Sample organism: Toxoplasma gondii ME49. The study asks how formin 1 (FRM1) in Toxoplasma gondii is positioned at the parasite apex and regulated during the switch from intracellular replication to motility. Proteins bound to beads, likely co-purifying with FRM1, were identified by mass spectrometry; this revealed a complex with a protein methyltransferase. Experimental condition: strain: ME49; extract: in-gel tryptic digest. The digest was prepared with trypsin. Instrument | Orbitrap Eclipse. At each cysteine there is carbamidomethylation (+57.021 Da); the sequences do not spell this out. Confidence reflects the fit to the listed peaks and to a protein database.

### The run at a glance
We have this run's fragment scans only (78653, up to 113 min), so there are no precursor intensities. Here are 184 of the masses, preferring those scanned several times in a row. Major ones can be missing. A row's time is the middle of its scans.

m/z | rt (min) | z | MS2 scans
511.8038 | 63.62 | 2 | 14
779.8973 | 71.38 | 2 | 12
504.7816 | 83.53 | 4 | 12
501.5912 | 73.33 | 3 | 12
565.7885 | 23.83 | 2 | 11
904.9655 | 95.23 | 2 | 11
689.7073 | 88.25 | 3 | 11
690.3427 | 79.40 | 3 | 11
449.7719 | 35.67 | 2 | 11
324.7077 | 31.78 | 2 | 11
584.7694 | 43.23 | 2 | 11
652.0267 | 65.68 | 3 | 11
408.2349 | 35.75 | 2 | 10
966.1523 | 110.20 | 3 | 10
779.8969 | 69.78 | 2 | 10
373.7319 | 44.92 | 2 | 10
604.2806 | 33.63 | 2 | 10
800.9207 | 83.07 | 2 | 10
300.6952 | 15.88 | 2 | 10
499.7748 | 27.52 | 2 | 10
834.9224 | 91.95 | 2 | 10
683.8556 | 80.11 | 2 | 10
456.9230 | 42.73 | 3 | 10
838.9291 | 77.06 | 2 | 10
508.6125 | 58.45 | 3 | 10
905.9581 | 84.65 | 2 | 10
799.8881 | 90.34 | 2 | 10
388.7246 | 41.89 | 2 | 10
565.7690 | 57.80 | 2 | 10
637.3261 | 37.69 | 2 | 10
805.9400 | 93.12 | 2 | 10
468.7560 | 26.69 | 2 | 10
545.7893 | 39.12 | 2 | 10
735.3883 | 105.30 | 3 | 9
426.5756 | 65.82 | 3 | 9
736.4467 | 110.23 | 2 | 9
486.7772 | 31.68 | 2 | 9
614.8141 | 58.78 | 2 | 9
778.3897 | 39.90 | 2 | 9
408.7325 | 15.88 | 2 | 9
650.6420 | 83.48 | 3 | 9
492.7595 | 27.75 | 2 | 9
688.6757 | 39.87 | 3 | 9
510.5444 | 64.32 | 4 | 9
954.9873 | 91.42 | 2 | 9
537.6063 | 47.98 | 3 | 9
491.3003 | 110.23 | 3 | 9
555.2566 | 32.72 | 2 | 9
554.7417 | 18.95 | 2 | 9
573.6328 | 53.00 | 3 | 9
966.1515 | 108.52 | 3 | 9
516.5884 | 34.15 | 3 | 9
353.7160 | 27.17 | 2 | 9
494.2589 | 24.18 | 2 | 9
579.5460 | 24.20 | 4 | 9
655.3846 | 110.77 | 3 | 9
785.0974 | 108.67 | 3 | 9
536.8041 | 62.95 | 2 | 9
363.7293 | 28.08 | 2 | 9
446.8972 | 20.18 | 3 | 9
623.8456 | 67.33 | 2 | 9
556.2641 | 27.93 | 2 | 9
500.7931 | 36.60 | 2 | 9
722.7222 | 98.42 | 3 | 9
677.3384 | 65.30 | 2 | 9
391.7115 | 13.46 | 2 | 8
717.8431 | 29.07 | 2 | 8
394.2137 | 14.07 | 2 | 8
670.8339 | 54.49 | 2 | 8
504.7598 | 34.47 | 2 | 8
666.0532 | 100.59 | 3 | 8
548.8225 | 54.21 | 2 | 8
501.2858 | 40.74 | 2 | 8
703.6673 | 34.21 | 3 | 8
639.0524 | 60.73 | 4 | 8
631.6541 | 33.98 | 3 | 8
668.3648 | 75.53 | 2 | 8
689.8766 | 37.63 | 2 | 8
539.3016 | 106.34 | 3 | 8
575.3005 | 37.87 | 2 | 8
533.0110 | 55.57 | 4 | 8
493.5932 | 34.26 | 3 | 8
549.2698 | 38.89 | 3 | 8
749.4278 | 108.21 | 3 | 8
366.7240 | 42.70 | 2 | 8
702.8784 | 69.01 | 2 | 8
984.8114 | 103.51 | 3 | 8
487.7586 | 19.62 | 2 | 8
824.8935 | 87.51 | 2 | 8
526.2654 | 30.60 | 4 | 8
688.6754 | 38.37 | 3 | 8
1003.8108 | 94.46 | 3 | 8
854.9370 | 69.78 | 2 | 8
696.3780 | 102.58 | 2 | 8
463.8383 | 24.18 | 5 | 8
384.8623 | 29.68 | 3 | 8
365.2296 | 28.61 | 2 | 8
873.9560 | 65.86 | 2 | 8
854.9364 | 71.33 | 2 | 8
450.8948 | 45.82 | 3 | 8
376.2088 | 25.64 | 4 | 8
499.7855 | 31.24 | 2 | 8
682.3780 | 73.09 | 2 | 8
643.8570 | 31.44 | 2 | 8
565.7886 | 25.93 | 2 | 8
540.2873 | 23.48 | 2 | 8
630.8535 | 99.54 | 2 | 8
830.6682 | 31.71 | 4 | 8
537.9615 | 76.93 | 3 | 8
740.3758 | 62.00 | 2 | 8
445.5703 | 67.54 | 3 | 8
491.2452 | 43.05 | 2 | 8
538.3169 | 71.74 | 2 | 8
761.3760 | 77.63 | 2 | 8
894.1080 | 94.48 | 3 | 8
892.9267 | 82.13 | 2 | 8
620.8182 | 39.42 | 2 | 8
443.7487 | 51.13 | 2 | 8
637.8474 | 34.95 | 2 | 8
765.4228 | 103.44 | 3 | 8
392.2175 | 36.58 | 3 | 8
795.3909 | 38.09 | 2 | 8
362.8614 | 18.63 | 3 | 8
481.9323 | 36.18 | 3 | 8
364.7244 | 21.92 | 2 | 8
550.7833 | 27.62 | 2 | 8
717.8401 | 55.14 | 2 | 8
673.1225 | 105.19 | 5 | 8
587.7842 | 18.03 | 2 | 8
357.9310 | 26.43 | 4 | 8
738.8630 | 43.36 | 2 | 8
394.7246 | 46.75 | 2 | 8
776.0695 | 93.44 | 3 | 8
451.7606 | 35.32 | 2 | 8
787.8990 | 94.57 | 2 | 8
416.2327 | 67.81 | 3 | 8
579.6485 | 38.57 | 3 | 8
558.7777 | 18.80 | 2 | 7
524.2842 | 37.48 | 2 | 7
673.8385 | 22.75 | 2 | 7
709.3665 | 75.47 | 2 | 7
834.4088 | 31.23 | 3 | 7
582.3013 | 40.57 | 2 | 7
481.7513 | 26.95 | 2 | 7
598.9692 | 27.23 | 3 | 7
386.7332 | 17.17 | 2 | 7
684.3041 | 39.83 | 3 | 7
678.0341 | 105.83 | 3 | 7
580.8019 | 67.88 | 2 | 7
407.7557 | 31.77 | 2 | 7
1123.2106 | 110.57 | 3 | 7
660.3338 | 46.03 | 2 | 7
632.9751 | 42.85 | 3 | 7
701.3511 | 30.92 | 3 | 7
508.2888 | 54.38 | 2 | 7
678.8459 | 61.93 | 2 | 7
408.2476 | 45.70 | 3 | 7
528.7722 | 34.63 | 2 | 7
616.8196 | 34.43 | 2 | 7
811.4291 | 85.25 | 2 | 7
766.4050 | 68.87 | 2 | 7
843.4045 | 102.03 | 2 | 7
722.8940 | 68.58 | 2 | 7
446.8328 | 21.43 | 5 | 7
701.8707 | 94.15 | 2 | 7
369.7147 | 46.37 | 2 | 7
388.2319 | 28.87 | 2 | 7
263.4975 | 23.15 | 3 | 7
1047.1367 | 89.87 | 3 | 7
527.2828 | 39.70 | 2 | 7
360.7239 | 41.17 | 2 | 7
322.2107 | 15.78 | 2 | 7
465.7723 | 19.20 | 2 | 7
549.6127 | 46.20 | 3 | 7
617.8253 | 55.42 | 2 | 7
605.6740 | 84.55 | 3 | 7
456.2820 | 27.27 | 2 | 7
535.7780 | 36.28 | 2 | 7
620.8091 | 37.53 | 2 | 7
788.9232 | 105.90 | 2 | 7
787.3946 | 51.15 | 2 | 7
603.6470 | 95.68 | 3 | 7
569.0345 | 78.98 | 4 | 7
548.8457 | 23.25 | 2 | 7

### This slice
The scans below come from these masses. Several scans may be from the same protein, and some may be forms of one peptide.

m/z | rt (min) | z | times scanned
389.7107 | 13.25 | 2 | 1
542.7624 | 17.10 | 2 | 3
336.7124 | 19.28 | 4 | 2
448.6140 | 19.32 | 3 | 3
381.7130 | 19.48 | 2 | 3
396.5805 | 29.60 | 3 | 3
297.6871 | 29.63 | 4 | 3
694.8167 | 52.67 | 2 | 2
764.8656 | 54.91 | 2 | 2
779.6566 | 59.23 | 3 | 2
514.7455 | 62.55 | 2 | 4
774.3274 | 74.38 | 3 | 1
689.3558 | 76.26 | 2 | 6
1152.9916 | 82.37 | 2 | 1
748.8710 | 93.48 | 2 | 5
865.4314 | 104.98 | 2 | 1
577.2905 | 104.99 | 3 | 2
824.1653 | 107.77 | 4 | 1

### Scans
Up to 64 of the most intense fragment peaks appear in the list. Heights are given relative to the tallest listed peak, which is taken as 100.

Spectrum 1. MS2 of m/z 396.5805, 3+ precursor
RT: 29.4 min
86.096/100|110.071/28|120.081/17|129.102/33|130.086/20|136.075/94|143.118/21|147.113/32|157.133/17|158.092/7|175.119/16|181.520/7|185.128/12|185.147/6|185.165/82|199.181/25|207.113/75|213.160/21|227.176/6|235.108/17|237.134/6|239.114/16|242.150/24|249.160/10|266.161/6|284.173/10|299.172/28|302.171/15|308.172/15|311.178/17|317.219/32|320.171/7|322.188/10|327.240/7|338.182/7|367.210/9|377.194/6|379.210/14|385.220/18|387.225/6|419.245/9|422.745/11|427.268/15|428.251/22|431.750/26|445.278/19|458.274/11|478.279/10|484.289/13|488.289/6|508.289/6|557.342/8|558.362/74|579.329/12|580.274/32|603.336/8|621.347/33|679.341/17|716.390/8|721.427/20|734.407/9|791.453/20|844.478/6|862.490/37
Matched peaks:
ion	m/z
y1 +K	147.113
y2 +H	284.173
y3 +T	385.220
y4 +V	484.289
y5 +H	621.347
y5(2+)	311.178
y7 +GI	791.453
y8 +A	862.490
y8(2+)	431.750
y9(2+) +I	488.289
b2 +VL	213.160
y1-18	129.102
y1-17	130.086
y2-18	266.161
y3-18	367.210
y5-18	603.336
y5-18(2+)	302.171
y7-18(2+)	387.225
y8-18	844.478
y8-18(2+)	422.745
a2	185.165
internal-IAG	242.150
internal-GIH	308.172
internal-HVT-18	320.171
internal-HVT	338.182
internal-AGIH	379.210
imm(L/I)	86.096
imm(H)	110.071
Top hit: VLIAGIHVTHK, 99%
Protein: Inositol polyphosphate-related phosphatase domain-containing protein (TGME49_202200, S8GNW3)

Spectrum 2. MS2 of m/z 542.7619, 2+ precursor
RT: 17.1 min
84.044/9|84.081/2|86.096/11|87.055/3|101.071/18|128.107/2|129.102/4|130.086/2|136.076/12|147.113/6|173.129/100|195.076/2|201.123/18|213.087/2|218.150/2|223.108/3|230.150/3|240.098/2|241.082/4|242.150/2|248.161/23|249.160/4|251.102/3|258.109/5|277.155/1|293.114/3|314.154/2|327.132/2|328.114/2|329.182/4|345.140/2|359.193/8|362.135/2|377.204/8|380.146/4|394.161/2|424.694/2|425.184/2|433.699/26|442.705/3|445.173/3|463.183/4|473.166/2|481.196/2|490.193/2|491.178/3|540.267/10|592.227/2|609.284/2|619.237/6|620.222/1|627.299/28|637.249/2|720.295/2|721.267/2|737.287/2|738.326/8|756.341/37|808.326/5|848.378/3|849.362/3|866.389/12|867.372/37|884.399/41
Matched peaks:
ion	m/z
y1 +K	147.113
y2 +T	248.161
y3 +E	377.204
y4 +Y	540.267
y5 +S	627.299
y5(2+)	314.154
y6 +E	756.341
y7 +Q	884.399
y7(2+)	442.705
b2 +SL	201.123
b3 +Q	329.182
y1-18	129.102
y1-17	130.086
y2-18	230.150
y3-18	359.193
y5-18	609.284
y6-18	738.326
y7-18	866.389
y7-17	867.372
y7-18(2+)	433.699
a2	173.129
internal-SY-28	223.108
internal-QE-18	240.098
internal-LQ	242.150
internal-SY	251.102
internal-QE	258.109
internal-YE	293.114
internal-QES-18	327.132
internal-QES	345.140
internal-ESY-18	362.135
internal-ESY	380.146
internal-YET	394.161
internal-SYET	481.196
imm(E-18)	84.044
imm(K-17)	84.081
imm(L/I)	86.096
imm(Q)	101.071
imm(Y)	136.076
Top hit: SLQESYETK, 99%
Protein: Inositol polyphosphate-related phosphatase domain-containing protein (TGME49_202200, S8GNW3)

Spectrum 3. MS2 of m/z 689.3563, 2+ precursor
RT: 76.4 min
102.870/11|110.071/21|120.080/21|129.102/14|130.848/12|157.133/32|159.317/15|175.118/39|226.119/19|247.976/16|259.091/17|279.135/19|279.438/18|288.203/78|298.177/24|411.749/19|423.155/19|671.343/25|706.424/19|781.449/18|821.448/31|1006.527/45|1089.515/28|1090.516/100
Matched peaks:
ion	m/z
y1 +R	175.118
y2 +L	288.203
y6	706.424
y7 +D	821.448
y9 +GQ	1006.527
b2 +EE	259.091
imm(F)	120.080
Top hit: EELGQDFTVALR, 99%
Protein: Inositol polyphosphate-related phosphatase domain-containing protein (TGME49_202200, S8GNW3)

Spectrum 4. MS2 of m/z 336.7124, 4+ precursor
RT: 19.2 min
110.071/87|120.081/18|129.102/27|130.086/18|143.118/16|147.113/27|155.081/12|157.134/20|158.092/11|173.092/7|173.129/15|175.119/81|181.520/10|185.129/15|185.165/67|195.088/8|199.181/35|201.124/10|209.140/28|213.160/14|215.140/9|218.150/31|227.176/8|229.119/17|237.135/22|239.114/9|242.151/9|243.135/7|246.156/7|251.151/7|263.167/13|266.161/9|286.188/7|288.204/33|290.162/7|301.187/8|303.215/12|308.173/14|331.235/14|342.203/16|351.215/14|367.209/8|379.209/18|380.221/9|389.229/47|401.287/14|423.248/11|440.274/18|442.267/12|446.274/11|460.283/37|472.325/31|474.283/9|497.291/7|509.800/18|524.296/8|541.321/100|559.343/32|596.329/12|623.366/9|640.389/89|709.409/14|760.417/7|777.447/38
Relative to scan 1, this peptide measures about 156.10 Da heavier. Shared peaks include scan 1's b2. Shifted by that mass: that scan's y1 to 303.215 (y2 here), y2 to 440.274 (y3 here), y3 to 541.321 (y4 here), y4 to 640.389 (y5 here), y5 to 777.447 (y6 here).
Matched peaks:
ion	m/z
y1 +R	175.119
y2 +K	303.215
y3 +H	440.274
y4 +T	541.321
y5 +V	640.389
y6 +H	777.447
y6(2+)	389.229
y8(2+) +GI	474.283
y9(2+) +A	509.800
b2 +VL	213.160
y1-17	158.092
y2-17	286.188
y3-17	423.248
y4-17	524.296
y5-17	623.366
y6-17	760.417
y6-18(2+)	380.221
a2	185.165
internal-IA-28	157.134
internal-VT-28	173.129
internal-IA	185.129
internal-LI-28	199.181
internal-VT	201.124
internal-HV-28	209.140
internal-LI	227.176
internal-HV	237.135
internal-TH	239.114
internal-IAG	242.151
internal-IH	251.151
internal-HK	266.161
internal-GIH	308.173
internal-THK	367.209
internal-AGIH	379.209
imm(H)	110.071
Top hit: VLIAGIHVTHKR, 99%
Protein: Inositol polyphosphate-related phosphatase domain-containing protein (TGME49_202200, S8GNW3)

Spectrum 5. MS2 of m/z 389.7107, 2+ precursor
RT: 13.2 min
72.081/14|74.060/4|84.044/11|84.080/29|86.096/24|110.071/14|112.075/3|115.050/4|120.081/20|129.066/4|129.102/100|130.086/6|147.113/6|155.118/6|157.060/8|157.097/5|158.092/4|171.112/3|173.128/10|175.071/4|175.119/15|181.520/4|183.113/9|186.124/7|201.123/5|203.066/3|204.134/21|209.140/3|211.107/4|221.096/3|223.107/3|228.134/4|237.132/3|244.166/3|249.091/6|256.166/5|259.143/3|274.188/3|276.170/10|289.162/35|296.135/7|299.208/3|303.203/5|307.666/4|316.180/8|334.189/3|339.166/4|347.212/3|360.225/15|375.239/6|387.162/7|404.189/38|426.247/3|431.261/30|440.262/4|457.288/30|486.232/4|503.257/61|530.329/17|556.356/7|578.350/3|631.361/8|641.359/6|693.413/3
Matched peaks:
ion	m/z
y1 +K	147.113
y2 +G	204.134
y3 +V	303.203
y4 +G	360.225
y5 +A	431.261
y6 +V	530.329
b2 +M(ox)T	249.091
y1-18	129.102
y1-17	130.086
y2-18	186.124
a2	221.096
imm(V)	72.081
imm(T)	74.060
imm(K-17)	84.080
Top hit: M(ox)TVAGVGK, 99%
Protein: Inositol polyphosphate-related phosphatase domain-containing protein (TGME49_202200, S8GNW3)

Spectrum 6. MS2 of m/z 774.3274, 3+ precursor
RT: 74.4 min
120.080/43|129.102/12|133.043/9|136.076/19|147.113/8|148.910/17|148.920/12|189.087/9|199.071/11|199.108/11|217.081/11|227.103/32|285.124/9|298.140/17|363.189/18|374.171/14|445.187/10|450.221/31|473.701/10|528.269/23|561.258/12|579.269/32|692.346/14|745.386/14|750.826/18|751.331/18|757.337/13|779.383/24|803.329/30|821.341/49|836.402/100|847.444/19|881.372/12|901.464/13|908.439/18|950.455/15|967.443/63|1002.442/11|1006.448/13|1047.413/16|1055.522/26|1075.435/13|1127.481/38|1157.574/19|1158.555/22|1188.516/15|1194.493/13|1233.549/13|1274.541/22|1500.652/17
Matched peaks:
ion	m/z
y1 +K	147.113
y3 +SE	363.189
y4 +S	450.221
y5 +E	579.269
y6 +I	692.346
y7 +S	779.383
y8 +G	836.402
y9 +M	967.443
y10 +C	1127.481
y11 +F	1274.541
y13 +PE	1500.652
y13(2+)	750.826
b2 +DT	217.081
b4 +VE	445.187
b8	821.341
b10 +PE	1047.413
b11 +F	1194.493
y1-18	129.102
y5-18	561.258
b2-18	199.071
b3-18	298.140
b8-64	757.337
b8-18	803.329
a2	189.087
internal-PE-28	199.108
internal-PE	227.103
internal-PEF	374.171
imm(F)	120.080
imm(C(cam))	133.043
y13(2+) iso1	751.331
Top hit: DTVEM(ox)TGAPEFCMGSIESSEK, 99%
Protein: Inositol polyphosphate-related phosphatase domain-containing protein (TGME49_202200, S8GNW3)

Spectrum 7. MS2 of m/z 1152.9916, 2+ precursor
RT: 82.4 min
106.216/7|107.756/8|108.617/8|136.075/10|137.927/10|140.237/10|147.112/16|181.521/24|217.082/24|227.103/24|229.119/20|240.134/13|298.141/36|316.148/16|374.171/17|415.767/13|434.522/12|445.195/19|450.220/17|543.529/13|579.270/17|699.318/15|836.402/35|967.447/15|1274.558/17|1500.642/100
Against scan 6, this peptide measures about 15.99 Da lighter. The peaks in common include that scan's b4, y1, y4, y5, y8, y9, y11 and y13.
Matched peaks:
ion	m/z
y1 +K	147.112
y4 +SSE	450.220
y5 +E	579.270
y8 +GSI	836.402
y9 +M	967.447
y11 +FC	1274.558
y13 +PE	1500.642
b2 +DT	217.082
b3 +V	316.148
b4 +E	445.195
b3-18	298.141
internal-PE	227.103
internal-VE	229.119
internal-PEF	374.171
Top hit: DTVEMTGAPEFCMGSIESSEK, 99%
Protein: Inositol polyphosphate-related phosphatase domain-containing protein (TGME49_202200, S8GNW3)

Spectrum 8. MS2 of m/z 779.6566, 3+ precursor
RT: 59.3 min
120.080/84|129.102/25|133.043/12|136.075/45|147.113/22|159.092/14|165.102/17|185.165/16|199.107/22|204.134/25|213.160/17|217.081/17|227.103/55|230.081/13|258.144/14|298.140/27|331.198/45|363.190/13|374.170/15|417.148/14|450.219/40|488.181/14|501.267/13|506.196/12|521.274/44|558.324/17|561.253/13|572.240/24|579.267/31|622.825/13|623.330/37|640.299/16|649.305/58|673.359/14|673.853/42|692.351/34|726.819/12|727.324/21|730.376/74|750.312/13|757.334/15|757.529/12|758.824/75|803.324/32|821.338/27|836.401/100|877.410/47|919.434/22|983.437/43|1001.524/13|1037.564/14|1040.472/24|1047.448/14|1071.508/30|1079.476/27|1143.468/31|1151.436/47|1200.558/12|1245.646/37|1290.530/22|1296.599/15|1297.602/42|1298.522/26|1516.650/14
Against scan 6, this peptide measures about 15.99 Da heavier. Recurring here: scan 6's b2, b8, y1, y3, y4, y5, y6 and y8. Moved by the same mass, divided by the ion's charge: scan 6's y9 to 983.437, y10 to 1143.468, y11 to 1290.530, y13 to 1516.650, y13(2+) to 758.824.
Matched peaks:
ion	m/z
y1 +K	147.113
y3 +SE	363.190
y4 +S	450.219
y5 +E	579.267
y6 +I	692.351
y8 +GS	836.401
y9 +M(ox)	983.437
y10 +C	1143.468
y10(2+)	572.240
y11 +F	1290.530
y13 +PE	1516.650
y13(2+)	758.824
b2 +DT	217.081
b7	750.312
b8 +A	821.338
b10 +PE	1047.448
y1-18	129.102
y2-18	258.144
y5-18	561.253
y10-64	1079.476
y13-64(2+)	726.819
b3-18	298.140
b8-18	803.324
imm(F)	120.080
imm(C(cam))	133.043
Top hit: DTVEM(ox)TGAPEFCM(ox)GSIESSEK, 99%
Protein: Inositol polyphosphate-related phosphatase domain-containing protein (TGME49_202200, S8GNW3)
Likely co-fragmented peptide: FKEEEEEDDFYM(ox)GDLNPSK/3 at m/z 780.00, with y3 331.198, y5 558.324, y6 673.359, y7 730.376, y8 877.410, y9 1040.472

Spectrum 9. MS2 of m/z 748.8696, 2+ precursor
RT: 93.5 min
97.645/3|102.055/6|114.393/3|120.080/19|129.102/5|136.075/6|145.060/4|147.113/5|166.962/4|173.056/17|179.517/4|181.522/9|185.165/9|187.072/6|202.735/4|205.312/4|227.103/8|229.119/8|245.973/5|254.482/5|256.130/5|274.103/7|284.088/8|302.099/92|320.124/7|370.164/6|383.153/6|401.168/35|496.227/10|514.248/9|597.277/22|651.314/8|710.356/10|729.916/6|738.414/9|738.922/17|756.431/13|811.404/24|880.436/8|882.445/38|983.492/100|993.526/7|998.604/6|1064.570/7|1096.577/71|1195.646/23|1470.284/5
Matched peaks:
ion	m/z
y1 +K	147.113
y4 +SMM	496.227
y5 +T	597.277
y6 +I	710.356
y7 +T	811.404
y8 +A	882.445
y9 +T	983.492
y10 +I	1096.577
y11 +V	1195.646
b2 +DG	173.056
b3 +E	302.099
b4 +V	401.168
b5 +I	514.248
y1-18	129.102
b3-18	284.088
b4-18	383.153
a2	145.060
a3	274.103
internal-GE	187.072
internal-EV	229.119
imm(E)	102.055
Top hit: DGEVITATITSMMK, 99%
Protein: Inositol polyphosphate-related phosphatase domain-containing protein (TGME49_202200, S8GNW3)

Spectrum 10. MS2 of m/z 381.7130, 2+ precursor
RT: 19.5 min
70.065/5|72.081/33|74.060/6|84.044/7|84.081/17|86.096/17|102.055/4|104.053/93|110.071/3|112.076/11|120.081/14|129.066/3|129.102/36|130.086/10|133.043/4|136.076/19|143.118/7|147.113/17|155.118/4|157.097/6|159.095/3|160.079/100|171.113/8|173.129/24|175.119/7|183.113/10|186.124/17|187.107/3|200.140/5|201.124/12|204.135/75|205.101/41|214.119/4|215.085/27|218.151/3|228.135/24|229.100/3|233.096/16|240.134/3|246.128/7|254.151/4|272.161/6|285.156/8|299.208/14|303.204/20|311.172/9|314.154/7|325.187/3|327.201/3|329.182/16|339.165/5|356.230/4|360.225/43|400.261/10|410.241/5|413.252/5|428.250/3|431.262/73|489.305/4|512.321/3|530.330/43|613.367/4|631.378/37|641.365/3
Relative to scan 5, the neutral mass is about 16.00 Da lighter. Recurring here: scan 5's y1, y2, y3, y4, y5 and y6. Shifted by that mass: that scan's b2 to 233.096.
Matched peaks:
ion	m/z
y1 +K	147.113
y2 +G	204.135
y3 +V	303.204
y4 +G	360.225
y5 +A	431.262
y6 +V	530.330
y7 +T	631.378
b2 +MT	233.096
y1-18	129.102
y1-17	130.086
y2-18	186.124
y2-17	187.107
y7-18	613.367
b2-18	215.085
b3-18	314.154
a2	205.101
internal-AG	129.066
internal-VA-28	143.118
internal-GV	157.097
internal-VA	171.113
internal-TV-28	173.129
internal-TV-18	183.113
internal-TV	201.124
internal-GVG	214.119
internal-VAG	228.135
internal-TVA-18	254.151
internal-TVA	272.161
internal-AGVG	285.156
internal-VAGV	327.201
internal-TVAG	329.182
imm(V)	72.081
imm(T)	74.060
imm(K-17)	84.081
imm(M)	104.053
Top hit: MTVAGVGK, 99%
Protein: Inositol polyphosphate-related phosphatase domain-containing protein (TGME49_202200, S8GNW3)

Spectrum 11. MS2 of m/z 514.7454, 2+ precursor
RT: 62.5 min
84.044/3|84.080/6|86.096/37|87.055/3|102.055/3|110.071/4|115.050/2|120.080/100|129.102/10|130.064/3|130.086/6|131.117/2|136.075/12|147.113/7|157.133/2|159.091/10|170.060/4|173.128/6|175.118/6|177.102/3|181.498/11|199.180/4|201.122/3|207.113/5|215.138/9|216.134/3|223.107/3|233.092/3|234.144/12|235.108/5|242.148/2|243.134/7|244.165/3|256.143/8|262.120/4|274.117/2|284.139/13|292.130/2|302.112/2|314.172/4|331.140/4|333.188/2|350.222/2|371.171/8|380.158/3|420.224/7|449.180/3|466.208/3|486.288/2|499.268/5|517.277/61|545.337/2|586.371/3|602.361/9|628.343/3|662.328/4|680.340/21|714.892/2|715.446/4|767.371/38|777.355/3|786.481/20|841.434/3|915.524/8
Matched peaks:
ion	m/z
y1 +K	147.113
y2 +S	234.144
y3 +W	420.224
y4 +P	517.277
y5 +Y	680.340
y6 +S	767.371
b2 +GG	115.050
b3 +F	262.120
y1-18	129.102
y1-17	130.086
y2-18	216.134
y4-18	499.268
y5-18	662.328
b4-18	331.140
a2	87.055
internal-FS-28	207.113
internal-FS	235.108
internal-PW-28	256.143
internal-WS	274.117
internal-PW	284.139
internal-GFS	292.130
internal-PWS	371.171
imm(K-17)	84.080
imm(F)	120.080
imm(Y)	136.075
imm(W)	159.091
Top hit: GGFSYPWSK, 99%
Protein: Inositol polyphosphate-related phosphatase domain-containing protein (TGME49_202200, S8GNW3)

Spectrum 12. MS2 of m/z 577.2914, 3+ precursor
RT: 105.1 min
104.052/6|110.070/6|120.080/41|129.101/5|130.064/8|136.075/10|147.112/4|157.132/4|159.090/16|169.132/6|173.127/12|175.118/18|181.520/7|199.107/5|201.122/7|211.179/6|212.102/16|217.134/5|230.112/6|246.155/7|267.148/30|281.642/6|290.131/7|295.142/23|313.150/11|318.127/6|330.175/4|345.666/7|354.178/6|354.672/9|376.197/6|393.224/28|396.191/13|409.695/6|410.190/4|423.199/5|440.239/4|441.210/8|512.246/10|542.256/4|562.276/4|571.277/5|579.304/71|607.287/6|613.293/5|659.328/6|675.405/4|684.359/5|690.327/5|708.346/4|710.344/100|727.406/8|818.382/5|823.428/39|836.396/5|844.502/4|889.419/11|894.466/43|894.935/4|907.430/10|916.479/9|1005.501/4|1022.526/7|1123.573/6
Matched peaks:
ion	m/z
y1 +R	175.118
y2 +A	246.155
y3 +F	393.224
y4 +W	579.304
y5 +M	710.344
y6 +I	823.428
y7 +A	894.466
y8 +Q	1022.526
y9 +T	1123.573
b2 +FF	295.142
b3 +T	396.191
b5 +PN	607.287
b7 +TQ	836.396
b8 +A	907.430
y3-17	376.197
y4-17	562.276
y4-17(2+)	281.642
y8-17	1005.501
y11-17(2+)	659.328
b6-18	690.327
b7-18	818.382
b8-18	889.419
a2	267.148
internal-TP	199.107
internal-PN	212.102
internal-TQ	230.112
internal-MW-28	290.131
internal-TPN	313.150
internal-MW	318.127
internal-PNTQ	441.210
internal-PNTQA	512.246
imm(M)	104.052
imm(F)	120.080
imm(W)	159.090
Top hit: FFTPNTQAIMWFAR, 99%
Protein: Inositol polyphosphate-related phosphatase domain-containing protein (TGME49_202200, S8GNW3)

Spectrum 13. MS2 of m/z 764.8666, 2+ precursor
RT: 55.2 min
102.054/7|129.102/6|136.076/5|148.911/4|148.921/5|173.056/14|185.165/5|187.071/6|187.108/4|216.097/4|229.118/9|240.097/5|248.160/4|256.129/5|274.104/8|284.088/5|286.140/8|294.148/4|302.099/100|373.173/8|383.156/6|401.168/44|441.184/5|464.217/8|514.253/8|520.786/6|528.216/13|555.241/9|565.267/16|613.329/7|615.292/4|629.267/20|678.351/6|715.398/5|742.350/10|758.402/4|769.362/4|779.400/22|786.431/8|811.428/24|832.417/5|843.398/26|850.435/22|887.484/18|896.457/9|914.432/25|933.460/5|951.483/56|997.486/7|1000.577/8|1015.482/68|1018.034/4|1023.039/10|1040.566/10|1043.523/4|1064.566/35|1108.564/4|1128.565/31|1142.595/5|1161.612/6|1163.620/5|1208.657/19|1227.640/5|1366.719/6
Relative to scan 9, this peptide measures about 31.99 Da heavier. Recurring here: that scan's b2, b3, b4 and b5. Moved by the same mass: that scan's y4 to 528.216, y5 to 629.267, y6 to 742.350, y7 to 843.398, y8 to 914.432.
Matched peaks:
ion	m/z
y2 +M(ox)K	294.148
y3 +M(ox)	441.184
y4 +S	528.216
y5 +T	629.267
y6 +I	742.350
y7 +T	843.398
y8 +A	914.432
y9 +T	1015.482
y10 +I	1128.565
y11 +V	1227.640
b2 +DG	173.056
b3 +E	302.099
b4 +V	401.168
b5 +I	514.253
b6 +T	615.292
y1-18	129.102
y4-64	464.217
y5-64	565.267
y6-64	678.351
y7-64	779.400
y8-64	850.435
y9-64	951.483
y10-64	1064.566
b3-18	284.088
b4-18	383.156
a3	274.104
a4	373.173
internal-GE	187.071
internal-EV	229.118
internal-GEV	286.140
imm(E)	102.054
Top hit: DGEVITATITSM(ox)M(ox)K, 99%
Protein: Inositol polyphosphate-related phosphatase domain-containing protein (TGME49_202200, S8GNW3)

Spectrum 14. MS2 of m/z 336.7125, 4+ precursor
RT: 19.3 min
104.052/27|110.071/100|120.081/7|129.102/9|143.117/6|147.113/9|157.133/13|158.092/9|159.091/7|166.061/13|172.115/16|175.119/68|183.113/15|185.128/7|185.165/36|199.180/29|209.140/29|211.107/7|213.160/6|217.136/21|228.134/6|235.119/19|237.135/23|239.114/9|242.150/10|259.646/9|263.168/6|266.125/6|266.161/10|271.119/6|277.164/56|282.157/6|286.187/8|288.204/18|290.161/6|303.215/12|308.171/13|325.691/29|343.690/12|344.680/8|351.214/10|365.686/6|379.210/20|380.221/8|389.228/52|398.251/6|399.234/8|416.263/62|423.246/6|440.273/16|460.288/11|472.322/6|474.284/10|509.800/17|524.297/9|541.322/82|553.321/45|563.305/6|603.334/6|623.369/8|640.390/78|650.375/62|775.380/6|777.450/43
The same precursor as scan 4 and at about the same time. Shared peaks include that scan's y2, y3, y4, y5, y6, y6(2+), y8(2+) and y9(2+).
Matched peaks:
ion	m/z
y1 +R	175.119
y2 +K	303.215
y3 +H	440.273
y4 +T	541.322
y5 +V	640.390
y6 +H	777.450
y6(2+)	389.228
y8(2+) +GI	474.284
y9(2+) +A	509.800
b2 +VL	213.160
y1-17	158.092
y2-17	286.187
y3-17	423.246
y4-17	524.297
y5-17	623.369
y6-18(2+)	380.221
a2	185.165
internal-IA-28	157.133
internal-IA	185.128
internal-HV-28	209.140
internal-HV	237.135
internal-TH	239.114
internal-IAG	242.150
internal-HK	266.161
internal-GIH	308.171
internal-AGIH	379.210
imm(H)	110.071
Top hit: VLIAGIHVTHKR, 99%
Protein: Inositol polyphosphate-related phosphatase domain-containing protein (TGME49_202200, S8GNW3)

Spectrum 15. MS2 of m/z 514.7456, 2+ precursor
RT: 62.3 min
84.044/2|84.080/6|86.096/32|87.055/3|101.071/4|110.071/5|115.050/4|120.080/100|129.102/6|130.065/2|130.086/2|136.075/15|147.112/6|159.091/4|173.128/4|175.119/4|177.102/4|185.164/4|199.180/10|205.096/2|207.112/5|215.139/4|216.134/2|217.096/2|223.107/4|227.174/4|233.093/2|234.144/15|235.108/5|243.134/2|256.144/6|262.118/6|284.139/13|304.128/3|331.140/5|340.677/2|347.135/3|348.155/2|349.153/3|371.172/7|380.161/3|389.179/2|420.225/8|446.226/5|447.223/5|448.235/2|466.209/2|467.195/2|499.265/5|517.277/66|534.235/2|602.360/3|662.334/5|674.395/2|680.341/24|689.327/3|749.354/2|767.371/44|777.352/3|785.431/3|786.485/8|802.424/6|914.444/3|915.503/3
Same precursor as scan 11 and at about the same time. The peaks in common include scan 11's b2, b3, y1, y2, y3, y4, y5 and y6.
Matched peaks:
ion	m/z
y1 +K	147.112
y2 +S	234.144
y3 +W	420.225
y4 +P	517.277
y5 +Y	680.341
y5(2+)	340.677
y6 +S	767.371
y7 +F	914.444
b2 +GG	115.050
b3 +F	262.118
b4 +S	349.153
y1-18	129.102
y1-17	130.086
y2-18	216.134
y4-18	499.265
y5-18	662.334
y6-18	749.354
b4-18	331.140
a2	87.055
internal-GF-28	177.102
internal-GF	205.096
internal-FS-28	207.112
internal-FS-18	217.096
internal-FS	235.108
internal-PW-28	256.144
internal-PW	284.139
internal-SYP	348.155
internal-PWS	371.172
internal-SYPW	534.235
imm(K-17)	84.080
imm(F)	120.080
imm(Y)	136.075
imm(W)	159.091
Top hit: GGFSYPWSK, 99%
Protein: Inositol polyphosphate-related phosphatase domain-containing protein (TGME49_202200, S8GNW3)

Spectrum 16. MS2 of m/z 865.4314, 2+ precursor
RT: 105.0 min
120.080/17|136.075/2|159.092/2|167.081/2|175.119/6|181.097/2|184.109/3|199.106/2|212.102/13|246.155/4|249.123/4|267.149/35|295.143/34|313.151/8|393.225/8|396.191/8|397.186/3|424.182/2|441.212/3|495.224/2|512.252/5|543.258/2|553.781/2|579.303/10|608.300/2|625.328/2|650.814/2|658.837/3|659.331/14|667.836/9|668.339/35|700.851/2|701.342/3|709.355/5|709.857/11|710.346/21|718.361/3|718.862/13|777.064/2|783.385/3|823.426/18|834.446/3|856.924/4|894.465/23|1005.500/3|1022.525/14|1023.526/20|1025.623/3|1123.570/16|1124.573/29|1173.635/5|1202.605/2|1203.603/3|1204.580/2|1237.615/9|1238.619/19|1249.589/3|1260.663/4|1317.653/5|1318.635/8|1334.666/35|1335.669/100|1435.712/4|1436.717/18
The same neutral mass as scan 12, at another charge and at about the same time. The peaks in common include scan 12's y2, y3, y4, y5, y6, y7, y8 and y9.
Matched peaks:
ion	m/z
y1 +R	175.119
y2 +A	246.155
y3 +F	393.225
y4 +W	579.303
y5 +M	710.346
y6 +I	823.426
y7 +A	894.465
y8 +Q	1022.525
y9 +T	1123.570
y10 +N	1237.615
y11 +P	1334.666
y11(2+)	667.836
y12 +T	1435.712
y12(2+)	718.361
b2 +FF	295.143
b3 +T	396.191
y8-17	1005.500
y9-17(2+)	553.781
y11-18(2+)	658.837
y12-18(2+)	709.355
y13-17(2+)	783.385
a2	267.149
internal-TP-18	181.097
internal-PN-28	184.109
internal-TP	199.106
internal-PN	212.102
internal-FT	249.123
internal-TPN	313.151
internal-PNTQ	441.212
internal-PNTQAI	625.328
imm(F)	120.080
imm(W)	159.092
Top hit: FFTPNTQAIMWFAR, 99%
Protein: Inositol polyphosphate-related phosphatase domain-containing protein (TGME49_202200, S8GNW3)

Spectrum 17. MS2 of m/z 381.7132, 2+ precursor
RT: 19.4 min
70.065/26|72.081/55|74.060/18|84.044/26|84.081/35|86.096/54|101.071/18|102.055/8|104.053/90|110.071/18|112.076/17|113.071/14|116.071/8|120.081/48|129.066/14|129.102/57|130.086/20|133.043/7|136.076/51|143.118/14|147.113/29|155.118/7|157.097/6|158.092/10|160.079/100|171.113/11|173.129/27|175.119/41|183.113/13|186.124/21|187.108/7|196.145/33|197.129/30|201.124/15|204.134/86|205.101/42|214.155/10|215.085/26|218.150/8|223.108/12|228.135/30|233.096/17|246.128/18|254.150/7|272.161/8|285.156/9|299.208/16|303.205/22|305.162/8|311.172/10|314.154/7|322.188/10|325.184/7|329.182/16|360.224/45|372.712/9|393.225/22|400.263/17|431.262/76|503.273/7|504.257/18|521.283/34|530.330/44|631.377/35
Same precursor as scan 10 and at about the same time. Recurring here: scan 10's b2, y1, y2, y3, y4, y5, y6 and y7.
Matched peaks:
ion	m/z
y1 +K	147.113
y2 +G	204.134
y3 +V	303.205
y4 +G	360.224
y5 +A	431.262
y6 +V	530.330
y7 +T	631.377
b2 +MT	233.096
y1-18	129.102
y1-17	130.086
y2-18	186.124
y2-17	187.108
b2-18	215.085
b3-18	314.154
a2	205.101
precursor-18(2+)	372.712
internal-VAG	228.135
internal-TVA-18	254.150
internal-TVA	272.161
internal-AGVG	285.156
internal-TVAG	329.182
imm(V)	72.081
imm(T)	74.060
imm(K-17)	84.081
imm(M)	104.053
Top hit: MTVAGVGK, 99%
Protein: Inositol polyphosphate-related phosphatase domain-containing protein (TGME49_202200, S8GNW3)

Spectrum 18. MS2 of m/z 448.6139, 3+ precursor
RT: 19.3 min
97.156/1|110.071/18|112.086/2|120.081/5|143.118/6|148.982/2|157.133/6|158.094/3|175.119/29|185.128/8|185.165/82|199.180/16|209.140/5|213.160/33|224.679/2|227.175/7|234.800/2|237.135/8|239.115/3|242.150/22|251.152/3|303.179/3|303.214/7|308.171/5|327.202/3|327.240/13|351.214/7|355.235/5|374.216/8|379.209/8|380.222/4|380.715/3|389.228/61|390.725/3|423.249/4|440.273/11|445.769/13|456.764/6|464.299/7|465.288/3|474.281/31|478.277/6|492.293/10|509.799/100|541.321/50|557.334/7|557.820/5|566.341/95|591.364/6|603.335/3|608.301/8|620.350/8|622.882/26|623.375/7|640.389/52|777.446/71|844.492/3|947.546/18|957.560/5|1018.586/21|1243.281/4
Same neutral mass as scan 4, at another charge and at about the same time. Recurring here: that scan's y2, y3, y4, y5, y6, y6(2+), y8(2+) and y9(2+).
Matched peaks:
ion	m/z
y1 +R	175.119
y2 +K	303.214
y3 +H	440.273
y4 +T	541.321
y5 +V	640.389
y6 +H	777.446
y6(2+)	389.228
y7(2+) +I	445.769
y8 +G	947.546
y8(2+)	474.281
y9 +A	1018.586
y9(2+)	509.799
y10(2+) +I	566.341
y11(2+) +L	622.882
b2 +VL	213.160
y1-17	158.094
y3-17	423.249
y6-18(2+)	380.222
y6-17(2+)	380.715
y10-18(2+)	557.334
a2	185.165
internal-IA-28	157.133
internal-IA	185.128
internal-LI-28	199.180
internal-HV-28	209.140
internal-LI	227.175
internal-HV	237.135
internal-TH	239.115
internal-IAG	242.150
internal-IH	251.152
internal-GIH	308.171
internal-LIAG	355.235
internal-AGIH	379.209
imm(H)	110.071
imm(R-17)	112.086
Top hit: VLIAGIHVTHKR, 99%
Protein: Inositol polyphosphate-related phosphatase domain-containing protein (TGME49_202200, S8GNW3)

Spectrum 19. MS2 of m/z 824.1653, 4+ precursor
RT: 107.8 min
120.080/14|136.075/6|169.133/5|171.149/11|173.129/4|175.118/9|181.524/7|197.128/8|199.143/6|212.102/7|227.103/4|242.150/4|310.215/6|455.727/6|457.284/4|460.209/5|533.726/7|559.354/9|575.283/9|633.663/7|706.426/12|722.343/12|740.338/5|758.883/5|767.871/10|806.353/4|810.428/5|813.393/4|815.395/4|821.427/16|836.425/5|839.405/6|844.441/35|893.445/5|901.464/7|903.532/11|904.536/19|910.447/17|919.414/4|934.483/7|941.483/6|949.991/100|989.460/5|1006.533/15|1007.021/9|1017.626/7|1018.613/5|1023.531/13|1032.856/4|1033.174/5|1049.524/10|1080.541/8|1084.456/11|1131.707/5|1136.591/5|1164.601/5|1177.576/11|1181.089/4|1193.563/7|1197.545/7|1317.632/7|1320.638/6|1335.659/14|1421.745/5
Matched peaks:
ion	m/z
y1 +R	175.118
y5	559.354
y6 +F	706.426
y9 +GQD	1006.533
y15(2+)	844.441
y16(2+) +N	901.464
y17(2+) +P	949.991
y17(3+)	633.663
y21(2+)	1181.089
b2 +VV	199.143
y17-17(2+)	941.483
a2	171.149
internal-PVL	310.215
internal-PVLF	457.284
imm(F)	120.080
Top hit: VVPVLFM(ox)MDSM(ox)IPNPGREELGQDFTVALR, 40%; alternatively VVPVLFMM(ox)DSM(ox)IPNPGREELGQDFTVALR, 40%; alternatively VVPVLFM(ox)M(ox)DSMIPNPGREELGQDFTVALR, 10%
These differ only in where the modification sits.
Protein: Inositol polyphosphate-related phosphatase domain-containing protein (TGME49_202200, S8GNW3)

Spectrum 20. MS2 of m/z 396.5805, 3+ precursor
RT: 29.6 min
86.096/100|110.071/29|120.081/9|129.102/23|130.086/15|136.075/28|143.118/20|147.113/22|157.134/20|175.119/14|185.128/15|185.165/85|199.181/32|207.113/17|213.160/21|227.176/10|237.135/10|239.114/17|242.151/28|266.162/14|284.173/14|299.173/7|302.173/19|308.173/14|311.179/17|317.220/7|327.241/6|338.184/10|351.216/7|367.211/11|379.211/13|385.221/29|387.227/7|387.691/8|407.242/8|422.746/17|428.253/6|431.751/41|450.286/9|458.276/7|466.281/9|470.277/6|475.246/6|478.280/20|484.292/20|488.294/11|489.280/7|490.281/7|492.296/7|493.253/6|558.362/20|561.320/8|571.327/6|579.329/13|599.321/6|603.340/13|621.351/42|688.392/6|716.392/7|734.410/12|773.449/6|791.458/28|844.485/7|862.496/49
The same precursor as scan 1 and at about the same time. Recurring here: that scan's y3, y4, y5, y5(2+), y7, y8, y8(2+) and y9(2+).
Matched peaks:
ion	m/z
y1 +K	147.113
y2 +H	284.173
y3 +T	385.221
y4 +V	484.292
y5 +H	621.351
y5(2+)	311.179
y7 +GI	791.458
y8 +A	862.496
y8(2+)	431.751
y9(2+) +I	488.294
b2 +VL	213.160
y1-18	129.102
y1-17	130.086
y2-18	266.162
y3-18	367.211
y4-18	466.281
y5-18	603.340
y5-18(2+)	302.173
y7-18	773.449
y7-18(2+)	387.227
y8-18	844.485
y8-18(2+)	422.746
a2	185.165
internal-IA-28	157.134
internal-IA	185.128
internal-LI-28	199.181
internal-LI	227.176
internal-HV	237.135
internal-TH	239.114
internal-IAG	242.151
internal-GIH	308.173
internal-HVT	338.184
internal-AGIH	379.211
internal-GIHV	407.242
internal-HVTH	475.246
imm(L/I)	86.096
imm(H)	110.071
Top hit: VLIAGIHVTHK, 99%
Protein: Inositol polyphosphate-related phosphatase domain-containing protein (TGME49_202200, S8GNW3)

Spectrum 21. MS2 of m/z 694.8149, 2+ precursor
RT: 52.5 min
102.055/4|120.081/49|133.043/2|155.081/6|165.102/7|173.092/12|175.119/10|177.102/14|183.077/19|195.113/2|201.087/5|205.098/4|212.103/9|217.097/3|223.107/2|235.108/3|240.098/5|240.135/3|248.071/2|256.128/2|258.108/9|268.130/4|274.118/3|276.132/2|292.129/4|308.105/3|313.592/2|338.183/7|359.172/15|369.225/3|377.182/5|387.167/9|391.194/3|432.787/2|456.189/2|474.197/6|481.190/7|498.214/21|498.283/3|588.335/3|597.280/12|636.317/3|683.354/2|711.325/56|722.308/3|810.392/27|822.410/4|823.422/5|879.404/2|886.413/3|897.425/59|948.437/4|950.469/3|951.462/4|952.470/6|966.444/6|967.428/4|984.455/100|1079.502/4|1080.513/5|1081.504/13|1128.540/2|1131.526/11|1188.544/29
Matched peaks:
ion	m/z
y1 +R	175.119
y2 +Y	338.183
y3 +C	498.214
y4 +V	597.280
y5 +N	711.325
y6 +V	810.392
y7 +S	897.425
y8 +S	984.455
y9 +F	1131.526
y10 +G	1188.544
b2 +EA	201.087
b3 +G	258.108
y3-17	481.190
y8-18	966.444
y8-17	967.428
b2-18	183.077
b3-18	240.098
b4-18	387.167
b5-18	474.197
a1	102.055
a2	173.092
internal-GF-28	177.102
internal-GF	205.098
internal-FS-18	217.097
internal-FS	235.108
internal-GFS-18	274.118
internal-AGF	276.132
internal-GFS	292.129
imm(F)	120.081
imm(C(cam))	133.043
Top hit: EAGFSSVNVCYR, 99%
Protein: Inositol polyphosphate-related phosphatase domain-containing protein (TGME49_202200, S8GNW3)

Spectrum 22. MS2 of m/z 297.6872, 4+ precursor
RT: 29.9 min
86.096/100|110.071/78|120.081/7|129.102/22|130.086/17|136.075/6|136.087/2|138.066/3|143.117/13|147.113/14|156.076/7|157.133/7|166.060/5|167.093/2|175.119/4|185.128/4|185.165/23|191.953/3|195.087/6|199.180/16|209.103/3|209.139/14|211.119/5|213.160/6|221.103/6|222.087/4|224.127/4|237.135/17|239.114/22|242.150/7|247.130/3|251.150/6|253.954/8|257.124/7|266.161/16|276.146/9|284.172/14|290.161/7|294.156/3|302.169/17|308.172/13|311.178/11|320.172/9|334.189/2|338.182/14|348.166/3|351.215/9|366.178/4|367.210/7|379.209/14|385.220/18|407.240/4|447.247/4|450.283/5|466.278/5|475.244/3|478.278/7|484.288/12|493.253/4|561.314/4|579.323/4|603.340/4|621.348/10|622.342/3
The same neutral mass as scan 1, in a different charge state. Shared peaks include that scan's b2, y1, y2, y3, y4, y5 and y5(2+).
Matched peaks:
ion	m/z
y1 +K	147.113
y2 +H	284.172
y3 +T	385.220
y4 +V	484.288
y5 +H	621.348
y5(2+)	311.178
b2 +VL	213.160
y1-18	129.102
y1-17	130.086
y2-18	266.161
y3-18	367.210
y4-18	466.278
y5-18	603.340
y5-18(2+)	302.169
a2	185.165
internal-IA-28	157.133
internal-IA	185.128
internal-HV-28	209.139
internal-TH-28	211.119
internal-TH-18	221.103
internal-HV	237.135
internal-TH	239.114
internal-IAG	242.150
internal-IH	251.150
internal-GIH	308.172
internal-HVT-18	320.172
internal-HVT	338.182
internal-AGIH	379.209
internal-GIHV	407.240
internal-HVTH	475.244
imm(L/I)	86.096
imm(H)	110.071
Top hit: VLIAGIHVTHK, 99%
Protein: Inositol polyphosphate-related phosphatase domain-containing protein (TGME49_202200, S8GNW3)

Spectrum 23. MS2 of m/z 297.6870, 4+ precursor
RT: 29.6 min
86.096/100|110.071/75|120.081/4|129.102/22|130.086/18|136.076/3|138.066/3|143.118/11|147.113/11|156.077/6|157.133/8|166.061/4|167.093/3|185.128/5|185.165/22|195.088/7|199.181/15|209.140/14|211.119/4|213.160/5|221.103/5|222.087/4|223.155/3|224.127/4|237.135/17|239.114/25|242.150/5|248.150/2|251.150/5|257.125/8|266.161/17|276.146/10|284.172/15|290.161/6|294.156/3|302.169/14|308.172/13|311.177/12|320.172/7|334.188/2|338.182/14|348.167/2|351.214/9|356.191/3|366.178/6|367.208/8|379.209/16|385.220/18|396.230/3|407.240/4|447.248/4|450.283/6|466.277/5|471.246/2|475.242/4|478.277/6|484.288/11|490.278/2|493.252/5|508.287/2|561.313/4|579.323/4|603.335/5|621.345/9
The same neutral mass as scan 1, at another charge and at about the same time. The peaks in common include that scan's b2, y1, y2, y3, y4, y5 and y5(2+).
Matched peaks:
ion	m/z
y1 +K	147.113
y2 +H	284.172
y3 +T	385.220
y4 +V	484.288
y5 +H	621.345
y5(2+)	311.177
y7(2+) +GI	396.230
b2 +VL	213.160
y1-18	129.102
y1-17	130.086
y2-18	266.161
y3-18	367.208
y4-18	466.277
y5-18	603.335
y5-18(2+)	302.169
a2	185.165
internal-IA-28	157.133
internal-IA	185.128
internal-HV-28	209.140
internal-TH-28	211.119
internal-TH-18	221.103
internal-IH-28	223.155
internal-HV	237.135
internal-TH	239.114
internal-IAG	242.150
internal-IH	251.150
internal-GIH	308.172
internal-HVT-18	320.172
internal-HVT	338.182
internal-AGIH	379.209
internal-GIHV	407.240
internal-HVTH	475.242
imm(L/I)	86.096
imm(H)	110.071
Top hit: VLIAGIHVTHK, 99%
Protein: Inositol polyphosphate-related phosphatase domain-containing protein (TGME49_202200, S8GNW3)

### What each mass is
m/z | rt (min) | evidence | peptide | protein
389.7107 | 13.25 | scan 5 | M(ox)TVAGVGK | Inositol polyphosphate-related phosphatase domain-containing protein (S8GNW3)
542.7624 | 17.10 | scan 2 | SLQESYETK | Inositol polyphosphate-related phosphatase domain-containing protein (S8GNW3)
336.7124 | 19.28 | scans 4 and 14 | VLIAGIHVTHKR | Inositol polyphosphate-related phosphatase domain-containing protein (S8GNW3)
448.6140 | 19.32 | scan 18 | VLIAGIHVTHKR | Inositol polyphosphate-related phosphatase domain-containing protein (S8GNW3)
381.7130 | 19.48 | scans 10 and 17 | MTVAGVGK | Inositol polyphosphate-related phosphatase domain-containing protein (S8GNW3)
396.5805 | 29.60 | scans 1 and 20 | VLIAGIHVTHK | Inositol polyphosphate-related phosphatase domain-containing protein (S8GNW3)
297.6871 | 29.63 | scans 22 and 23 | VLIAGIHVTHK | Inositol polyphosphate-related phosphatase domain-containing protein (S8GNW3)
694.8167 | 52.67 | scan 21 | EAGFSSVNVCYR | Inositol polyphosphate-related phosphatase domain-containing protein (S8GNW3)
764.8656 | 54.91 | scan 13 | DGEVITATITSM(ox)M(ox)K | Inositol polyphosphate-related phosphatase domain-containing protein (S8GNW3)
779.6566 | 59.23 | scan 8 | DTVEM(ox)TGAPEFCM(ox)GSIESSEK | Inositol polyphosphate-related phosphatase domain-containing protein (S8GNW3)
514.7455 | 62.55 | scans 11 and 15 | GGFSYPWSK | Inositol polyphosphate-related phosphatase domain-containing protein (S8GNW3)
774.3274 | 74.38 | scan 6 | DTVEM(ox)TGAPEFCMGSIESSEK | Inositol polyphosphate-related phosphatase domain-containing protein (S8GNW3)
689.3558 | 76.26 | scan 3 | EELGQDFTVALR | Inositol polyphosphate-related phosphatase domain-containing protein (S8GNW3)
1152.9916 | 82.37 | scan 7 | DTVEMTGAPEFCMGSIESSEK | Inositol polyphosphate-related phosphatase domain-containing protein (S8GNW3)
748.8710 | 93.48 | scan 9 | DGEVITATITSMMK | Inositol polyphosphate-related phosphatase domain-containing protein (S8GNW3)
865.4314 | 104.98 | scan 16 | FFTPNTQAIMWFAR | Inositol polyphosphate-related phosphatase domain-containing protein (S8GNW3)
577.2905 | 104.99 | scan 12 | FFTPNTQAIMWFAR | Inositol polyphosphate-related phosphatase domain-containing protein (S8GNW3)
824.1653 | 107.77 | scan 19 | VVPVLFM(ox)MDSM(ox)IPNPGREELGQDFTVALR (site uncertain) | Inositol polyphosphate-related phosphatase domain-containing protein (S8GNW3)

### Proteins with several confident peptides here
- Scans 1, 2, 3, 4, 5, 6, 7, 8, 9, 10, 11, 12, 13, 14, 15, 16, 17, 18, 19, 20, 21, 22 and 23: 11 peptides of Inositol polyphosphate-related phosphatase domain-containing protein (TGME49_202200, S8GNW3). These scans cover residues 504-538, 545-564, 642-650, 658-707 and 714-727 of its 793 residues.